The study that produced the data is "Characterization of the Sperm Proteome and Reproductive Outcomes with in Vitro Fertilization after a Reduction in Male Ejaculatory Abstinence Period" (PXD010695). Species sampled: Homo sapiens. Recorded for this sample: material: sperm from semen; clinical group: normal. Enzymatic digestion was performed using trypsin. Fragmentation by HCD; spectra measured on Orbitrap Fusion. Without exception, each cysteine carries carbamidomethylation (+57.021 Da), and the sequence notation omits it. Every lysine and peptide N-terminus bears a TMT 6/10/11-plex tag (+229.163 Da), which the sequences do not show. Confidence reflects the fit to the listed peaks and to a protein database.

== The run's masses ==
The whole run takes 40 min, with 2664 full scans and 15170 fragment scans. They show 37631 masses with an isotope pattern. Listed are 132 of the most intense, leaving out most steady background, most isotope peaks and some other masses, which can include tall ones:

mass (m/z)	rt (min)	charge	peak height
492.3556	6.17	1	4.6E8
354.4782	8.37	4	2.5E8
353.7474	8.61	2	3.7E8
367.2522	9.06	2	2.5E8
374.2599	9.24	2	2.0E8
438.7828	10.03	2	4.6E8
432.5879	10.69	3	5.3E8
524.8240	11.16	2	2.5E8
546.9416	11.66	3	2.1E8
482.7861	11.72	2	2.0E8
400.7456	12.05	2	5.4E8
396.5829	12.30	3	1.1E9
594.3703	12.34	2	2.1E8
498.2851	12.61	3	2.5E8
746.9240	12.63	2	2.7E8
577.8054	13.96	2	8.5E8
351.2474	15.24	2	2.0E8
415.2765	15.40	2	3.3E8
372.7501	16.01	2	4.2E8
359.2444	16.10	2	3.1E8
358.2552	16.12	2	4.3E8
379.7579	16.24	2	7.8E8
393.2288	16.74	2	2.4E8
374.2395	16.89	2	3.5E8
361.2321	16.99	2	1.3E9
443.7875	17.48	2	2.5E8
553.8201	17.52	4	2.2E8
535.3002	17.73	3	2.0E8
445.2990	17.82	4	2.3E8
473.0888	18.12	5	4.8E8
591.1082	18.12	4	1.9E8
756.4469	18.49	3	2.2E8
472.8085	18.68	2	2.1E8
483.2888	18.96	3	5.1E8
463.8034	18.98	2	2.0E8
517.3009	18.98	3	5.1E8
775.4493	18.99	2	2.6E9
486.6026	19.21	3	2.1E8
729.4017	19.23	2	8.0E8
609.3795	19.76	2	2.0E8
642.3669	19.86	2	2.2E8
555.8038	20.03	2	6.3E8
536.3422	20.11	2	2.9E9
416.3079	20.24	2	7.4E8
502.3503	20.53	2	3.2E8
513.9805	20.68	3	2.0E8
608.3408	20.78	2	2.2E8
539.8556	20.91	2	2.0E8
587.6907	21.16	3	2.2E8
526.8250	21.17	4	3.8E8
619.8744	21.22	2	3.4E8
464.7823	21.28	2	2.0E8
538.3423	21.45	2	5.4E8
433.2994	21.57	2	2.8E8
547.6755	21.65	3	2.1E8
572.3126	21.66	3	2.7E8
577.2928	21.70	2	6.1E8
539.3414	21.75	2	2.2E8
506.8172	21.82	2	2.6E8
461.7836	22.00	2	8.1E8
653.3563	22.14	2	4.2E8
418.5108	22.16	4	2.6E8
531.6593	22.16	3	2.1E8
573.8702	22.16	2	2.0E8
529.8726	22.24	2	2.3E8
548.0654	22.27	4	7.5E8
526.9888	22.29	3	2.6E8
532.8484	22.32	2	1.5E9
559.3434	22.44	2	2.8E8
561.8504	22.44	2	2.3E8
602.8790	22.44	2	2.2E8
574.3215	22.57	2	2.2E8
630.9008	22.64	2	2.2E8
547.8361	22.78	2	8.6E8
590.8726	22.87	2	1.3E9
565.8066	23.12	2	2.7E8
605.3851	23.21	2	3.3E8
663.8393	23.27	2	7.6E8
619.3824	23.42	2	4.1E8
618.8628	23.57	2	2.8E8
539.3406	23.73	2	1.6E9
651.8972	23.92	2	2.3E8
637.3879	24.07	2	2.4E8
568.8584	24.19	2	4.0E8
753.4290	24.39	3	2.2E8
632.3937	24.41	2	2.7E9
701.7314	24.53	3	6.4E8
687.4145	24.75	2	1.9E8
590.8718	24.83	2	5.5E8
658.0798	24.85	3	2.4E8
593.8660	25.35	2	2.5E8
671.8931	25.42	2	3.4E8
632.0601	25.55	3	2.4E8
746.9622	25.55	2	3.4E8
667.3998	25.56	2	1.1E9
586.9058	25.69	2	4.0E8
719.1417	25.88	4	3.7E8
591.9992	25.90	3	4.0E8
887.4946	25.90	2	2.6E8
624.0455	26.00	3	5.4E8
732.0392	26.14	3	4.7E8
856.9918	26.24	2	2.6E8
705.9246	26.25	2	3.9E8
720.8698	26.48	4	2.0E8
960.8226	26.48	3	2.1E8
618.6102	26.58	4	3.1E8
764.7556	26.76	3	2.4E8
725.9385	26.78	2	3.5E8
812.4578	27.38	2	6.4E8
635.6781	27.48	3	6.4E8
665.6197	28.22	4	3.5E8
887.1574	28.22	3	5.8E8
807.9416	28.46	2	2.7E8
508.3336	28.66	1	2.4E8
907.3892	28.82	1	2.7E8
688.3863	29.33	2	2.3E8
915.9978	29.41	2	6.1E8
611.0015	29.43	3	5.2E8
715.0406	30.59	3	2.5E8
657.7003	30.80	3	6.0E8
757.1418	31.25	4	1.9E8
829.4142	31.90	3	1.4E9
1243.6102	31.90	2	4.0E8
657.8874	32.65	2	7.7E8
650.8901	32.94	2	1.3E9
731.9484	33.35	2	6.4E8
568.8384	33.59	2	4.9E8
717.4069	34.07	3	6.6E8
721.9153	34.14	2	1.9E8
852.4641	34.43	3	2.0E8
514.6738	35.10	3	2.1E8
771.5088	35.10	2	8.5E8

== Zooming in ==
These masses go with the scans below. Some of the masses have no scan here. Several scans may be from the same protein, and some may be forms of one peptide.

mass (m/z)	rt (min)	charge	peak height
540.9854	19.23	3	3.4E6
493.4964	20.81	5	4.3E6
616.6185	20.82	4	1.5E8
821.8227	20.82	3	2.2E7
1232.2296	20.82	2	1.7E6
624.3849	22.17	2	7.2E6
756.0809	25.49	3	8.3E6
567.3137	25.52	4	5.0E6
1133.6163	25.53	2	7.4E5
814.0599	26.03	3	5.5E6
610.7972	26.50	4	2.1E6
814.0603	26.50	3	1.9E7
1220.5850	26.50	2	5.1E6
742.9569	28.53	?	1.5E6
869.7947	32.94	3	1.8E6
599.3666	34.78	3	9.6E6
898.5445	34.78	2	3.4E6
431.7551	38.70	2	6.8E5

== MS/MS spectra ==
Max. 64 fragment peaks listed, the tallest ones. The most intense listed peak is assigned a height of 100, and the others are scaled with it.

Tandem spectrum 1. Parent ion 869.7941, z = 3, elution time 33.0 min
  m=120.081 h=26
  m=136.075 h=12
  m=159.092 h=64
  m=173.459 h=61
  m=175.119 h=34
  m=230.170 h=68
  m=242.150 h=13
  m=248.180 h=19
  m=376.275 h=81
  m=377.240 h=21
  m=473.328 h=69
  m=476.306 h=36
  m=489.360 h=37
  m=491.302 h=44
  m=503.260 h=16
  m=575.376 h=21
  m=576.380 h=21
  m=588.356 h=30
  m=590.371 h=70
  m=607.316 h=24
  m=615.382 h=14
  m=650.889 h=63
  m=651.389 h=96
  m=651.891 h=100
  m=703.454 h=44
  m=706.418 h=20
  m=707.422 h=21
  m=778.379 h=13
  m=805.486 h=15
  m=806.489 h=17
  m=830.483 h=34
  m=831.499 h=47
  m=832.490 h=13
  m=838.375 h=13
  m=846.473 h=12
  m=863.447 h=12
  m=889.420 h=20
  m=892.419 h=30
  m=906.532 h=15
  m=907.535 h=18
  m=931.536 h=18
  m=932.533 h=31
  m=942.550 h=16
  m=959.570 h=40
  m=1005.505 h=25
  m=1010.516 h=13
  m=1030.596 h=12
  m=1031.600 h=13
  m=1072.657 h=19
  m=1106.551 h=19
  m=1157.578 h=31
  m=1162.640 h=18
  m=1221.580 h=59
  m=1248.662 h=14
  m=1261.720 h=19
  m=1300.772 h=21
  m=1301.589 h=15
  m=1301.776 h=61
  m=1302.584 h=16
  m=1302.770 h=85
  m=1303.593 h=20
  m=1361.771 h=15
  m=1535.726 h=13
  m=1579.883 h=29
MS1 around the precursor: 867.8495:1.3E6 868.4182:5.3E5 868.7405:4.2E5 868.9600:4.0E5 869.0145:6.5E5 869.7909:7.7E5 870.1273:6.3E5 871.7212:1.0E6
First choice: M[+15.9949]MVGNNLTDWQLQQLVDK
Confidence: 0.70
Other candidates: MM[+15.9949]VGNNLTDWQLQQLVDK - 0.25
The site of the modification is ambiguous.
Protein: Calcineurin subunit B type 2 (PPP3R2, Q96LZ3)
Peak labels, assuming the first:
* 376.28 = y1 +K
* 491.30 = y2 +D
* 590.37 = y3 +V
* 703.45 = y4 +L
* 959.57 = y6 +QQ
* 1072.66 = y7 +L
* 607.32 = b3 +M[+15.9949]MV
* 778.38 = b5 +GN
* 892.42 = b6 +N
* 1005.51 = b7 +L
* 1106.55 = b8 +T
* 1221.58 = b9 +D
* 1535.73 = b11 +WQ
* 942.55 = y6-NH3
* 1157.58 = b9-CH4SO
* 159.09 = immonium W
* 230.17 = tag ion

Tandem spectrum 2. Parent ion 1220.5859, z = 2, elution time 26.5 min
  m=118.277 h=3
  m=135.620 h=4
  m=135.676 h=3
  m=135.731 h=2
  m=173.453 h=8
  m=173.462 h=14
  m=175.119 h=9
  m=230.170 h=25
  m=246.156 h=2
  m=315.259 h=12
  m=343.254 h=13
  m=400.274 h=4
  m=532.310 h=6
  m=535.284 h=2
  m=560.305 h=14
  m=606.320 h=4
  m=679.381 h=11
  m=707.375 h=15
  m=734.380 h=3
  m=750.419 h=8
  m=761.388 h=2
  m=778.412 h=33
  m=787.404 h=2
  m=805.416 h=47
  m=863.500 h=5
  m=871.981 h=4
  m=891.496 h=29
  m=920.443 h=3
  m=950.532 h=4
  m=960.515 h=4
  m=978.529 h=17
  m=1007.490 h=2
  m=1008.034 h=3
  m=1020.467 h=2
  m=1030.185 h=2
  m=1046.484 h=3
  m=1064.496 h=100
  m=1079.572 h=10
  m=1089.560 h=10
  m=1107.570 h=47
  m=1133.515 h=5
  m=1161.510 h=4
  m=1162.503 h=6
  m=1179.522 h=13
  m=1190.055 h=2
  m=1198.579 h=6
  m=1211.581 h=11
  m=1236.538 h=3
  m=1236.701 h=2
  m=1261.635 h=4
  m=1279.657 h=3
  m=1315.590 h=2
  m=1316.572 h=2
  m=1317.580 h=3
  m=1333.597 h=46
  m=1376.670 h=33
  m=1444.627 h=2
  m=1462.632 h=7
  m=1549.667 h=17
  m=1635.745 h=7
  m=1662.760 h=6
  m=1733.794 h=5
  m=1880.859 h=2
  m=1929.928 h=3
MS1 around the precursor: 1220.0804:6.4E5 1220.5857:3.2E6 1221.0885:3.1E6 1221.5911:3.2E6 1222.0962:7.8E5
First choice: IGCFALSEPGN[+0.9840]GSDAGAASTTAR
Confidence: 0.99
Other candidates: none found
Protein: Short-chain specific acyl-CoA dehydrogenase, mitochondrial (ACADS, P16219)
Peak labels:
* 175.12 = y1 +R
* 246.16 = y2 +A
* 535.28 = y5 +STT
* 606.32 = y6 +A
* 734.38 = y8 +GA
* 805.42 = y9 +A
* 920.44 = y10 +D
* 1064.50 = y12 +GS
* 1179.52 = y13 +N[+0.9840]
* 1236.54 = y14 +G
* 1333.60 = y15 +P
* 1462.63 = y16 +E
* 1549.67 = y17 +S
* 1662.76 = y18 +L
* 1733.79 = y19 +A
* 1880.86 = y20 +F
* 343.25 = b1 +I
* 400.27 = b2 +G
* 560.31 = b3 +C
* 707.38 = b4 +F
* 778.41 = b5 +A
* 891.50 = b6 +L
* 978.53 = b7 +S
* 1107.57 = b8 +E
* 1261.64 = b10 +PG
* 1376.67 = b11 +N[+0.9840]
* 1635.75 = b14 +GSD
* 787.40 = y9-H2O
* 1046.48 = y12-H2O
* 1161.51 = y13-H2O
* 1162.50 = y13-NH3
* 1315.59 = y15-H2O
* 1316.57 = y15-NH3
* 1444.63 = y16-H2O
* 960.52 = b7-H2O
* 1089.56 = b8-H2O
* 315.26 = a1
* 532.31 = a3
* 679.38 = a4
* 750.42 = a5
* 863.50 = a6
* 950.53 = a7
* 1079.57 = a8
* 1211.58 = prec-H2O++
* 230.17 = tag ion
* 1317.58 = y15-NH3 isotope

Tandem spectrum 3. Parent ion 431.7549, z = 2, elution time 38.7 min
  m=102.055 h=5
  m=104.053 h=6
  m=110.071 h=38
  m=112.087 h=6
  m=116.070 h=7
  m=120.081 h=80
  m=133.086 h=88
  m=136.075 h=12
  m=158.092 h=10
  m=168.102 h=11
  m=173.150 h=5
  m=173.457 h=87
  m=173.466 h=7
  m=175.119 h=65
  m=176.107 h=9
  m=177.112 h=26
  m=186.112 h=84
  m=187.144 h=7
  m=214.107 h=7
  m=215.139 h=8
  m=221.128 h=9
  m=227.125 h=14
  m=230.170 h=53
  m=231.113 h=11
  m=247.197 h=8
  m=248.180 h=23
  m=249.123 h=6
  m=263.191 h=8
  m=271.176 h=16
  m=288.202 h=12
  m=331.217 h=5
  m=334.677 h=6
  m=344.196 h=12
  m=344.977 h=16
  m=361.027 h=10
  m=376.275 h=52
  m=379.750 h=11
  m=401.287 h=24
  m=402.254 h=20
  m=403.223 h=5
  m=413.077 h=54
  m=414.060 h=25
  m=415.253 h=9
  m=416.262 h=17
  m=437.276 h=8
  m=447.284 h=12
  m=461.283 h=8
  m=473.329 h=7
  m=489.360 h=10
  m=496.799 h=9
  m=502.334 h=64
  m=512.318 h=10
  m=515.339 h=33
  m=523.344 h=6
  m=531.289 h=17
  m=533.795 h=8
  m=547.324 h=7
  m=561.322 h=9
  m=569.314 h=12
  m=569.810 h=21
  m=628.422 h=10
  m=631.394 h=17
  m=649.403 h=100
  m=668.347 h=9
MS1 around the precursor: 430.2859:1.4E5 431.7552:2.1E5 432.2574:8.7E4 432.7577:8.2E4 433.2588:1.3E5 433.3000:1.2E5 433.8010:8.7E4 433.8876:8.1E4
First choice: unknown

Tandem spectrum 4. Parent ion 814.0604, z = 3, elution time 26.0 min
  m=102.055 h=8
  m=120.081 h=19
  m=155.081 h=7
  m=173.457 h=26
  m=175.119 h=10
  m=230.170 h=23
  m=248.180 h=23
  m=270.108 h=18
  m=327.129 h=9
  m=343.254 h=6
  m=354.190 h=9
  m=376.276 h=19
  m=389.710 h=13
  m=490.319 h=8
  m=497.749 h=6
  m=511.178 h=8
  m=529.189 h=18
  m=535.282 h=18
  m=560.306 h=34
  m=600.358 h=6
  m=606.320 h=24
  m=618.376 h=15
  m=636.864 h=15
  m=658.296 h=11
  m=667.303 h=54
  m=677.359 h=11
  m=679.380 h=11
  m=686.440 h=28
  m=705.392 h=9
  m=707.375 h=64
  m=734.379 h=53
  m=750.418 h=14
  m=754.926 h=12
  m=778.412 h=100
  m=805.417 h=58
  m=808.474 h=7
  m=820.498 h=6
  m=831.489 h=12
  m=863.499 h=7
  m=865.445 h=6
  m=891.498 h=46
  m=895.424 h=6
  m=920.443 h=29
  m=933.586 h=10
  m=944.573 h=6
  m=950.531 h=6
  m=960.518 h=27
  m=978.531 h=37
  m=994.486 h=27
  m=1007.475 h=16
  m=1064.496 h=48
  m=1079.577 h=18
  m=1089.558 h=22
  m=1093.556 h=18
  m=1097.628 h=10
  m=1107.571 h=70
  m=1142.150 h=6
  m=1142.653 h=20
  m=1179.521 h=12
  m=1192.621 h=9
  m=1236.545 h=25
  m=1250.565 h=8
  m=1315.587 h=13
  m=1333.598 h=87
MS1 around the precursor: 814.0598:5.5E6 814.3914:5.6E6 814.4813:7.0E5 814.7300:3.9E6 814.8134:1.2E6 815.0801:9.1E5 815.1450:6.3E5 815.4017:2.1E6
The same neutral mass as scan 2, in a different charge state. Shared peaks include that scan's y6, y8, y9, y10, y12, y13, y14 and y15.
First choice: IGCFALSEPGN[+0.9840]GSDAGAASTTAR
Confidence: 0.99
Other candidates: none found
Protein: Short-chain specific acyl-CoA dehydrogenase, mitochondrial (ACADS, P16219)
Peak labels:
* 175.12 = y1 +R
* 535.28 = y5
* 606.32 = y6 +A
* 677.36 = y7 +A
* 734.38 = y8 +G
* 805.42 = y9 +A
* 920.44 = y10 +D
* 1007.48 = y11 +S
* 1064.50 = y12 +G
* 1179.52 = y13 +N[+0.9840]
* 1236.55 = y14 +G
* 1333.60 = y15 +P
* 667.30 = y15++
* 343.25 = b1 +I
* 560.31 = b3 +GC
* 707.38 = b4 +F
* 778.41 = b5 +A
* 891.50 = b6 +L
* 978.53 = b7 +S
* 1107.57 = b8 +E
* 1315.59 = y15-H2O
* 658.30 = y15-H2O++
* 960.52 = b7-H2O
* 1089.56 = b8-H2O
* 679.38 = a4
* 750.42 = a5
* 863.50 = a6
* 950.53 = a7
* 1079.58 = a8
* 155.08 = int PG
* 270.11 = int PGN[+0.9840]
* 327.13 = int PGN[+0.9840]G
* 529.19 = int PGN[+0.9840]GSD
* 102.06 = immonium E
* 120.08 = immonium F
* 230.17 = tag ion

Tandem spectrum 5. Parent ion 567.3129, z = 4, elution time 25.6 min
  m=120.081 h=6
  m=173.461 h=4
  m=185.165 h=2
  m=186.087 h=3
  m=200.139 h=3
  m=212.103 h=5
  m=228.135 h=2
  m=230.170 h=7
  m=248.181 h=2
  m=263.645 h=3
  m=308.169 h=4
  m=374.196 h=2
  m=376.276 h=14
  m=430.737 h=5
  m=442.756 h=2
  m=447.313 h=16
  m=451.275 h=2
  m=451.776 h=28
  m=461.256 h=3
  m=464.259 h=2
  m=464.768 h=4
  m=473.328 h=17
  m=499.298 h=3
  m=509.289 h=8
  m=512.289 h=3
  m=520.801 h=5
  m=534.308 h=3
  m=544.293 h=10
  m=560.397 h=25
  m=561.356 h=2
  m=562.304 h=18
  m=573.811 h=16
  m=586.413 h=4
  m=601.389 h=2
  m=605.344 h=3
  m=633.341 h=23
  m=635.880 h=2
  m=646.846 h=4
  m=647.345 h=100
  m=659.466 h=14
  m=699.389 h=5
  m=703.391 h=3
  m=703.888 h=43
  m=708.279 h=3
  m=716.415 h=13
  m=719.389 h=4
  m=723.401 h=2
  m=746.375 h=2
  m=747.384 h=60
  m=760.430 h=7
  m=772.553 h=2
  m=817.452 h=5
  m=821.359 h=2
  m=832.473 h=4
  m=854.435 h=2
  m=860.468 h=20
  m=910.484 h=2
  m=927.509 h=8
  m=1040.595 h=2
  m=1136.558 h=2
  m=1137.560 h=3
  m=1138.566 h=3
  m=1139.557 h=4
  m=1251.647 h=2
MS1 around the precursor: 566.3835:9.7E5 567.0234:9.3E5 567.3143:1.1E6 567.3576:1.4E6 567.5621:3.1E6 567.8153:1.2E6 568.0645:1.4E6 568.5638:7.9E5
First choice: GSSTANLIFEDCRIPK
Confidence: 0.99
Other candidates: none found
Protein: Short-chain specific acyl-CoA dehydrogenase, mitochondrial (ACADS, P16219)
Peak labels:
* 376.28 = y1 +K
* 473.33 = y2 +P
* 586.41 = y3 +I
* 451.78 = y5++ +CR
* 509.29 = y6++ +D
* 573.81 = y7++ +E
* 647.35 = y8++ +F
* 703.89 = y9++ +I
* 760.43 = y10++ +L
* 817.45 = y11++ +N
* 461.26 = b3 +GSS
* 562.30 = b4 +T
* 633.34 = b5 +A
* 747.38 = b6 +N
* 860.47 = b7 +L
* 544.29 = b4-H2O
* 534.31 = a4
* 605.34 = a5
* 719.39 = a6
* 832.47 = a7
* 186.09 = int AN
* 200.14 = int NL-CO
* 228.14 = int NL
* 120.08 = immonium F
* 230.17 = tag ion

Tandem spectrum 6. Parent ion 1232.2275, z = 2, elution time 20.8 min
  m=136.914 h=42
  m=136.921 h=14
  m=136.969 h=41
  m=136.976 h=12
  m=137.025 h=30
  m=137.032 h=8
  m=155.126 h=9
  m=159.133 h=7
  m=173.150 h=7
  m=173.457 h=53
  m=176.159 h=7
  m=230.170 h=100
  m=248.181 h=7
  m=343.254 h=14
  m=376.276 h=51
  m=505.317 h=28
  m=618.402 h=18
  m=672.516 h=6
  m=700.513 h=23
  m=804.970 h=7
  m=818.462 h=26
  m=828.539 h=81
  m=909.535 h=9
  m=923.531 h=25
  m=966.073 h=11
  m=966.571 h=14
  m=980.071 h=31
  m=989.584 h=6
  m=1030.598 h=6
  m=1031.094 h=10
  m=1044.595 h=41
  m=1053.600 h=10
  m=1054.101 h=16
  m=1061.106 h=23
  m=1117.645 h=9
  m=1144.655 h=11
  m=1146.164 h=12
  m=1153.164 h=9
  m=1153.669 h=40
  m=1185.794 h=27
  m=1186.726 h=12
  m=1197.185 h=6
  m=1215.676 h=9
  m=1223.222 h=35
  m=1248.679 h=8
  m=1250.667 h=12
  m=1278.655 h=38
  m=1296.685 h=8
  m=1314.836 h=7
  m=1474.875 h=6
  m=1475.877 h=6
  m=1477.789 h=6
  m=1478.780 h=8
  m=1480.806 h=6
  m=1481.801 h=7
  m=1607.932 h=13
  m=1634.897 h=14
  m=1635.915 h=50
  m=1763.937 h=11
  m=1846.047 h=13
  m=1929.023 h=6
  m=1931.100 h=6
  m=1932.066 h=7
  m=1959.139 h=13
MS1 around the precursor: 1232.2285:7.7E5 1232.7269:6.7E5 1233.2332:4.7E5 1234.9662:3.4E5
First choice: LKECCEKPLLEK
Confidence: 0.99
Other candidates: none found
Protein: Albumin (ALB, P02768)
Peak labels:
* 376.28 = y1 +K
* 505.32 = y2 +E
* 618.40 = y3 +L
* 828.54 = y5 +PL
* 1185.79 = y6 +K
* 1314.84 = y7 +E
* 1474.88 = y8 +C
* 1634.90 = y9 +C
* 1763.94 = y10 +E
* 1061.11 = y11++ +K
* 343.25 = b1 +L
* 700.51 = b2 +K
* 989.58 = b4 +EC
* 1278.66 = b6 +CE
* 1635.92 = b7 +K
* 818.46 = b7++
* 1846.05 = b9 +PL
* 923.53 = b9++
* 1959.14 = b10 +L
* 980.07 = b10++
* 1044.60 = b11++ +E
* 672.52 = a2
* 1250.67 = a6
* 1223.22 = prec-H2O++
* 230.17 = tag ion
* 1475.88 = y8 isotope

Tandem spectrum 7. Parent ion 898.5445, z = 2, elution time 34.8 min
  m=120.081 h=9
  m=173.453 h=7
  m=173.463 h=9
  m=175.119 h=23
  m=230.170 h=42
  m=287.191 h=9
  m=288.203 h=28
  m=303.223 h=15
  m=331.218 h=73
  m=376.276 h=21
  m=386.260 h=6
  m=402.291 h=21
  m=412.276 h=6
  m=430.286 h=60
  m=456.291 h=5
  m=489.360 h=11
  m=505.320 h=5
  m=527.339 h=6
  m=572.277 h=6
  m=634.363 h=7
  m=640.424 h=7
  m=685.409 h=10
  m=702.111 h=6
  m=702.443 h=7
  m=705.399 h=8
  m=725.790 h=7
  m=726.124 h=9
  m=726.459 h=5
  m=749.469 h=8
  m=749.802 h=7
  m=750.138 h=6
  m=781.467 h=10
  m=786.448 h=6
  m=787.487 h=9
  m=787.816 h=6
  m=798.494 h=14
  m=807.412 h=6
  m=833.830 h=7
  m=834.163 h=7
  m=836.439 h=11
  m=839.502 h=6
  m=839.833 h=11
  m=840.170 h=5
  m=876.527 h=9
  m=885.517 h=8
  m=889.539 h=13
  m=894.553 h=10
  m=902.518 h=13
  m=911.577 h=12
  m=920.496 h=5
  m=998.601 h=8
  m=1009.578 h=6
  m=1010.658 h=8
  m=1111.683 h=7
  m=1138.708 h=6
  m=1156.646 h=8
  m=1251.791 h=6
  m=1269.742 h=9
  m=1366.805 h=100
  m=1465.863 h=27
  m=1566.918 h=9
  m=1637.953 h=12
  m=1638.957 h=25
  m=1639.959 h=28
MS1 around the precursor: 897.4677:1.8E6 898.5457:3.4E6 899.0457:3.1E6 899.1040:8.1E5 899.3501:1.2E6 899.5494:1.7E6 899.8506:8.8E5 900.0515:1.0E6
First choice: TVPSALLVQLIQER
Confidence: 0.99
Other candidates: none found
Protein: Adenylate kinase 8 (AK8, Q96MA6)
Peak labels:
* 175.12 = y1 +R
* 786.45 = y6
* 885.52 = y7 +V
* 998.60 = y8 +L
* 1111.68 = y9 +L
* 1269.74 = y11 +SA
* 1366.81 = y12 +P
* 1465.86 = y13 +V
* 331.22 = b1 +T
* 430.29 = b2 +V
* 527.34 = b3 +P
* 685.41 = b5 +SA
* 798.49 = b6 +L
* 911.58 = b7 +L
* 1138.71 = b9 +VQ
* 1251.79 = b10 +L
* 412.28 = b2-H2O
* 303.22 = a1
* 402.29 = a2
* 889.54 = prec-H2O++
* 230.17 = tag ion
Probably mixed in: TPVLFDIYEIK (2+, m/z 898.54): y1 376.28, y2 489.36, b4 640.42, y4 781.47, b5 787.49, y5 894.55, b6 902.52, y6 1009.58, y7 1156.65

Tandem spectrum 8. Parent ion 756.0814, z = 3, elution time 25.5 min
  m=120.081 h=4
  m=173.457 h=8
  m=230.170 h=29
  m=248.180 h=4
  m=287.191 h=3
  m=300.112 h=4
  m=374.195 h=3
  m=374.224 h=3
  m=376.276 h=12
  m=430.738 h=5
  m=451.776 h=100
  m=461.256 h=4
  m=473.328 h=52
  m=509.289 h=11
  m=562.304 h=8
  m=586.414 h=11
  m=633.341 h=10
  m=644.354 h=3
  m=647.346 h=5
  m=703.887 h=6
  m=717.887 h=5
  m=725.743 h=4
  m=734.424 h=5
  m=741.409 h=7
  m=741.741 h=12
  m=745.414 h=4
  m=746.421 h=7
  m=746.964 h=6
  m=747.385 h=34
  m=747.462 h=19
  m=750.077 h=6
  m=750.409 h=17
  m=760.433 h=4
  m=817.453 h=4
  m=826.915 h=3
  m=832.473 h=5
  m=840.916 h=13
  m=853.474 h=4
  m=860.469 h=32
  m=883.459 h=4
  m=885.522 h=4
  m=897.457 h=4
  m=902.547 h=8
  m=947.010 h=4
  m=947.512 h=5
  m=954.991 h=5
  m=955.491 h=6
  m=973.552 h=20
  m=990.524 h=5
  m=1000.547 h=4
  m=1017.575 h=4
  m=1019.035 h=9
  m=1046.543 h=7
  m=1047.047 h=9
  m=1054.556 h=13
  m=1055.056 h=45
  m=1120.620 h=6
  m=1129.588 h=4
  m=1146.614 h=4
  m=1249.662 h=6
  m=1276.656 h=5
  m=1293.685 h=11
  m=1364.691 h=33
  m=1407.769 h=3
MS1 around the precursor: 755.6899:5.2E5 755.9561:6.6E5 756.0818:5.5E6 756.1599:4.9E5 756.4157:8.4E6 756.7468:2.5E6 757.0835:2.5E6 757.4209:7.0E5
The same neutral mass as scan 5, in a different charge state and at about the same time. The peaks in common include scan 5's y2, y3, y5++, y6++, y8++, y9++, y10++ and y11++.
First choice: GSSTANLIFEDCRIPK
Confidence: 0.99
Other candidates: none found
Protein: Short-chain specific acyl-CoA dehydrogenase, mitochondrial (ACADS, P16219)
Peak labels:
* 376.28 = y1 +K
* 473.33 = y2 +P
* 586.41 = y3 +I
* 902.55 = y5 +CR
* 451.78 = y5++
* 1017.58 = y6 +D
* 509.29 = y6++
* 1146.61 = y7 +E
* 1293.69 = y8 +F
* 647.35 = y8++
* 703.89 = y9++ +I
* 760.43 = y10++ +L
* 817.45 = y11++ +N
* 947.01 = y14++ +STA
* 990.52 = y15++ +S
* 287.19 = b1 +G
* 374.22 = b2 +S
* 461.26 = b3 +S
* 562.30 = b4 +T
* 633.34 = b5 +A
* 747.39 = b6 +N
* 860.47 = b7 +L
* 973.55 = b8 +I
* 1120.62 = b9 +F
* 1249.66 = b10 +E
* 1364.69 = b11 +D
* 840.92 = b13++ +CR
* 897.46 = b14++ +I
* 885.52 = y5-NH3
* 1000.55 = y6-NH3
* 1129.59 = y7-NH3
* 1276.66 = y8-NH3
* 832.47 = a7
* 750.08 = prec-H2O+++
* 750.41 = prec-NH3+++
* 120.08 = immonium F
* 230.17 = tag ion
* 947.51 = y14++ isotope

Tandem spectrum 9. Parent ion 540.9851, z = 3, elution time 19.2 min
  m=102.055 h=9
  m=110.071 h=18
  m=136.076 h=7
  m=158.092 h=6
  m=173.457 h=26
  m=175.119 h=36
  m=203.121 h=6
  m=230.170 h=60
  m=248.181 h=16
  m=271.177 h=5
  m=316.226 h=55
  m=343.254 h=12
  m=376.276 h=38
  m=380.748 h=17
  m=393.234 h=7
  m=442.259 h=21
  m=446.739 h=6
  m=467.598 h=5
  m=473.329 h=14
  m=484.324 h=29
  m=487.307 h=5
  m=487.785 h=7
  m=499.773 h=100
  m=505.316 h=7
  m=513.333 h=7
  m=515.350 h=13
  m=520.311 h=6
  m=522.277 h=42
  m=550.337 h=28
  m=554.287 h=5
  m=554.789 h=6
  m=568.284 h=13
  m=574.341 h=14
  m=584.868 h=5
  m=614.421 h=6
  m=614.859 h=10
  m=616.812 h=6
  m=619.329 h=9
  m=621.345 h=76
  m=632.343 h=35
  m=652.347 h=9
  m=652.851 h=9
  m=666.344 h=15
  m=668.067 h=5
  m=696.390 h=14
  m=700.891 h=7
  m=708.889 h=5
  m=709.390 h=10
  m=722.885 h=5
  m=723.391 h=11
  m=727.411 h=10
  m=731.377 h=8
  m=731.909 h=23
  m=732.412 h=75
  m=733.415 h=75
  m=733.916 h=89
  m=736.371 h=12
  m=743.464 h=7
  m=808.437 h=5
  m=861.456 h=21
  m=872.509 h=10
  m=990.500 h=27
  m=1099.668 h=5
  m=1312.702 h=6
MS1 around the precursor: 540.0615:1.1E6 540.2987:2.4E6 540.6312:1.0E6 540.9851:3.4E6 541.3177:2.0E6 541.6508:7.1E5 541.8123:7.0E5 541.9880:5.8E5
First choice: YEPIEEVRK
Confidence: 0.99
Other candidates: none found
Protein: 1-phosphatidylinositol 4,5-bisphosphate phosphodiesterase zeta-1 (PLCZ1, Q86YW0)
Peak labels:
* 376.28 = y1 +K
* 316.23 = y3++ +VR
* 380.75 = y4++ +E
* 1099.67 = y7 +PIE
* 550.34 = y7++
* 614.86 = y8++ +E
* 393.23 = b1 +Y
* 522.28 = b2 +E
* 619.33 = b3 +P
* 732.41 = b4 +I
* 861.46 = b5 +E
* 990.50 = b6 +E
* 515.35 = y2-NH3
* 614.42 = y3-NH3
* 743.46 = y4-NH3
* 872.51 = y5-NH3
* 102.06 = immonium E
* 136.08 = immonium Y
* 230.17 = tag ion
Probably mixed in: LYDDRNEPVLR (3+, m/z 540.30): y1 175.12, y4 484.32, b3 621.35, y6 727.41, b4 736.37

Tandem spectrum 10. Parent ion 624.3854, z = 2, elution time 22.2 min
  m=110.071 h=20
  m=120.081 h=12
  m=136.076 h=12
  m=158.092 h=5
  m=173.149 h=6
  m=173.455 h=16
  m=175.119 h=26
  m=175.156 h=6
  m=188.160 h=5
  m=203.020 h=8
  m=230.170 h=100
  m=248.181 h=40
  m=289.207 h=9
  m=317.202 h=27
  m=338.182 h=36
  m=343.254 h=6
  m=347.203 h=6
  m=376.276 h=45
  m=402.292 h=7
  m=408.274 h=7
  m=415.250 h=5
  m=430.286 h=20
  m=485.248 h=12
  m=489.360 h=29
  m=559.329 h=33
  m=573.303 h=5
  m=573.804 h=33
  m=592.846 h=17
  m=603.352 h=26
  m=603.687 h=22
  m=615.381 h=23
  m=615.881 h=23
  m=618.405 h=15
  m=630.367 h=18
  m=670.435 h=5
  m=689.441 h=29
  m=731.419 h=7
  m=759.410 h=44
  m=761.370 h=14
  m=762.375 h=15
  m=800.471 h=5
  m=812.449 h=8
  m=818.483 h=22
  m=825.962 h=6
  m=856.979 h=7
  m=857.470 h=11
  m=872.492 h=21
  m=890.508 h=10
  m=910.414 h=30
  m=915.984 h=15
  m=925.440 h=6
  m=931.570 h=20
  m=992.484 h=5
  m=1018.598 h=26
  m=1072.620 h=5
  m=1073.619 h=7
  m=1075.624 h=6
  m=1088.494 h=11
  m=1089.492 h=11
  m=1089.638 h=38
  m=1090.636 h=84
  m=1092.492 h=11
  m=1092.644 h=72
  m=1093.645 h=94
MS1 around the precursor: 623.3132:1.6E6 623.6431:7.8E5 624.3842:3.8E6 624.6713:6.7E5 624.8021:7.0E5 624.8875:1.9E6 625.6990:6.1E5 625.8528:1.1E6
First choice: SLEAELK
Confidence: 0.99
Other candidates: none found
Protein: Cilia- and flagella-associated protein 43 (CFAP43, Q8NDM7)
Peak labels:
* 376.28 = y1 +K
* 489.36 = y2 +L
* 618.41 = y3 +E
* 689.44 = y4 +A
* 818.48 = y5 +E
* 931.57 = y6 +L
* 317.20 = b1 +S
* 430.29 = b2 +L
* 559.33 = b3 +E
* 630.37 = b4 +A
* 759.41 = b5 +E
* 872.49 = b6 +L
* 800.47 = y5-H2O
* 289.21 = a1
* 402.29 = a2
* 731.42 = a5
* 615.38 = prec-H2O++
* 230.17 = tag ion
* 615.88 = prec-H2O++ isotope

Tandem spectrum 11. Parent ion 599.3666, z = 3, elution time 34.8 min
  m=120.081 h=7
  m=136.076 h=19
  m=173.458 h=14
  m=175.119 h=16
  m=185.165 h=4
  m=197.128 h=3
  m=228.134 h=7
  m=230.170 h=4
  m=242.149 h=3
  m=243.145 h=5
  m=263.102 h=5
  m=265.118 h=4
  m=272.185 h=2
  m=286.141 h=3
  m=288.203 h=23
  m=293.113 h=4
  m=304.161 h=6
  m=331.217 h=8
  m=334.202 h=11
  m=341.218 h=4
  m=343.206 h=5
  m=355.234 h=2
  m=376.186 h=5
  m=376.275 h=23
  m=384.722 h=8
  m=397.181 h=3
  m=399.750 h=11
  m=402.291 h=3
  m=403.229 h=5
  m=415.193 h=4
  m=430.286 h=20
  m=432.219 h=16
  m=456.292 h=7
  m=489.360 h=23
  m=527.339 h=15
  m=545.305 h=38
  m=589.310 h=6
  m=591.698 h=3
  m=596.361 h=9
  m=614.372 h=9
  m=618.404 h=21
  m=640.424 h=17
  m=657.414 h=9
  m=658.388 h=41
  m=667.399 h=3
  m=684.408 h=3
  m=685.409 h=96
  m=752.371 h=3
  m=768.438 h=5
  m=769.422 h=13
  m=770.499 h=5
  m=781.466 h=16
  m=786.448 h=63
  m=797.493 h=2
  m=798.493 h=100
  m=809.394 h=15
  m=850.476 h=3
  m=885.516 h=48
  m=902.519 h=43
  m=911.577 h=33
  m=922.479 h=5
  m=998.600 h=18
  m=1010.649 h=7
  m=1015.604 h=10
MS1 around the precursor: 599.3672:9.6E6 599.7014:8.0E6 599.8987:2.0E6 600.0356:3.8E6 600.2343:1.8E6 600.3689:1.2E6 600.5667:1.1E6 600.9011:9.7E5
Same neutral mass as scan 7, in a different charge state and at about the same time. The peaks in common include that scan's b3, b5, b6, b7, y1, y6, y7 and y8.
First choice: TVPSALLVQLIQER
Confidence: 0.99
Other candidates: none found
Protein: Adenylate kinase 8 (AK8, Q96MA6)
Peak labels:
* 175.12 = y1 +R
* 304.16 = y2 +E
* 432.22 = y3 +Q
* 545.31 = y4 +I
* 658.39 = y5 +L
* 786.45 = y6 +Q
* 885.52 = y7 +V
* 998.60 = y8 +L
* 331.22 = b1 +T
* 430.29 = b2 +V
* 527.34 = b3 +P
* 614.37 = b4 +S
* 685.41 = b5 +A
* 798.49 = b6 +L
* 911.58 = b7 +L
* 1010.65 = b8 +V
* 415.19 = y3-NH3
* 768.44 = y6-H2O
* 769.42 = y6-NH3
* 384.72 = y6-H2O++
* 596.36 = b4-H2O
* 667.40 = b5-H2O
* 402.29 = a2
* 657.41 = a5
* 770.50 = a6
* 197.13 = int VP
* 228.13 = int VQ
* 242.15 = int QL
* 341.22 = int LVQ
* 355.23 = int QLI
* 230.17 = tag ion
Probably mixed in: TPVLFDIYEIK (3+, m/z 599.36): y1 376.28, y2 489.36, y3 618.40, b4 640.42, y4 781.47, b6 902.52, b7 1015.60

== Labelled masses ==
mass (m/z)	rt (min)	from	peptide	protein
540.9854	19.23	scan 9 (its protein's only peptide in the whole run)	YEPIEEVRK	PLCZ1 (rests on one peptide)
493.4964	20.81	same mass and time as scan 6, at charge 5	LKECCEKPLLEK	ALB
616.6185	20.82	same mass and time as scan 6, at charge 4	LKECCEKPLLEK	ALB
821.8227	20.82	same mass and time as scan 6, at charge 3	LKECCEKPLLEK	ALB
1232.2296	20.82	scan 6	LKECCEKPLLEK	ALB
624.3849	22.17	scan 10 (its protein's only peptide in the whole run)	SLEAELK	CFAP43 (rests on one peptide)
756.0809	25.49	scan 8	GSSTANLIFEDCRIPK	ACADS
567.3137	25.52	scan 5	GSSTANLIFEDCRIPK	ACADS
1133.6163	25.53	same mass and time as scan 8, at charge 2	GSSTANLIFEDCRIPK	ACADS
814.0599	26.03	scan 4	IGCFALSEPGN[+0.9840]GSDAGAASTTAR	ACADS
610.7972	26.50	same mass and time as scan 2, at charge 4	IGCFALSEPGN[+0.9840]GSDAGAASTTAR	ACADS
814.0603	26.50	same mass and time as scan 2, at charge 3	IGCFALSEPGN[+0.9840]GSDAGAASTTAR	ACADS
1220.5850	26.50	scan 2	IGCFALSEPGN[+0.9840]GSDAGAASTTAR	ACADS
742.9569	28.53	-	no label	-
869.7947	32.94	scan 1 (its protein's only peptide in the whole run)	M[+15.9949]MVGNNLTDWQLQQLVDK (site uncertain)	PPP3R2 (rests on one peptide)
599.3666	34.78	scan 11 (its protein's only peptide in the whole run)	TVPSALLVQLIQER	AK8 (rests on one peptide)
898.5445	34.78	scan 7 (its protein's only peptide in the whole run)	TVPSALLVQLIQER	AK8 (rests on one peptide)
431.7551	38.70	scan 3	no label	-

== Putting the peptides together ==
- Scans 2, 4, 5 and 8: 2 peptides of Short-chain specific acyl-CoA dehydrogenase, mitochondrial (ACADS, P16219). These scans cover residues 149-171 and 235-250 of its 412 residues.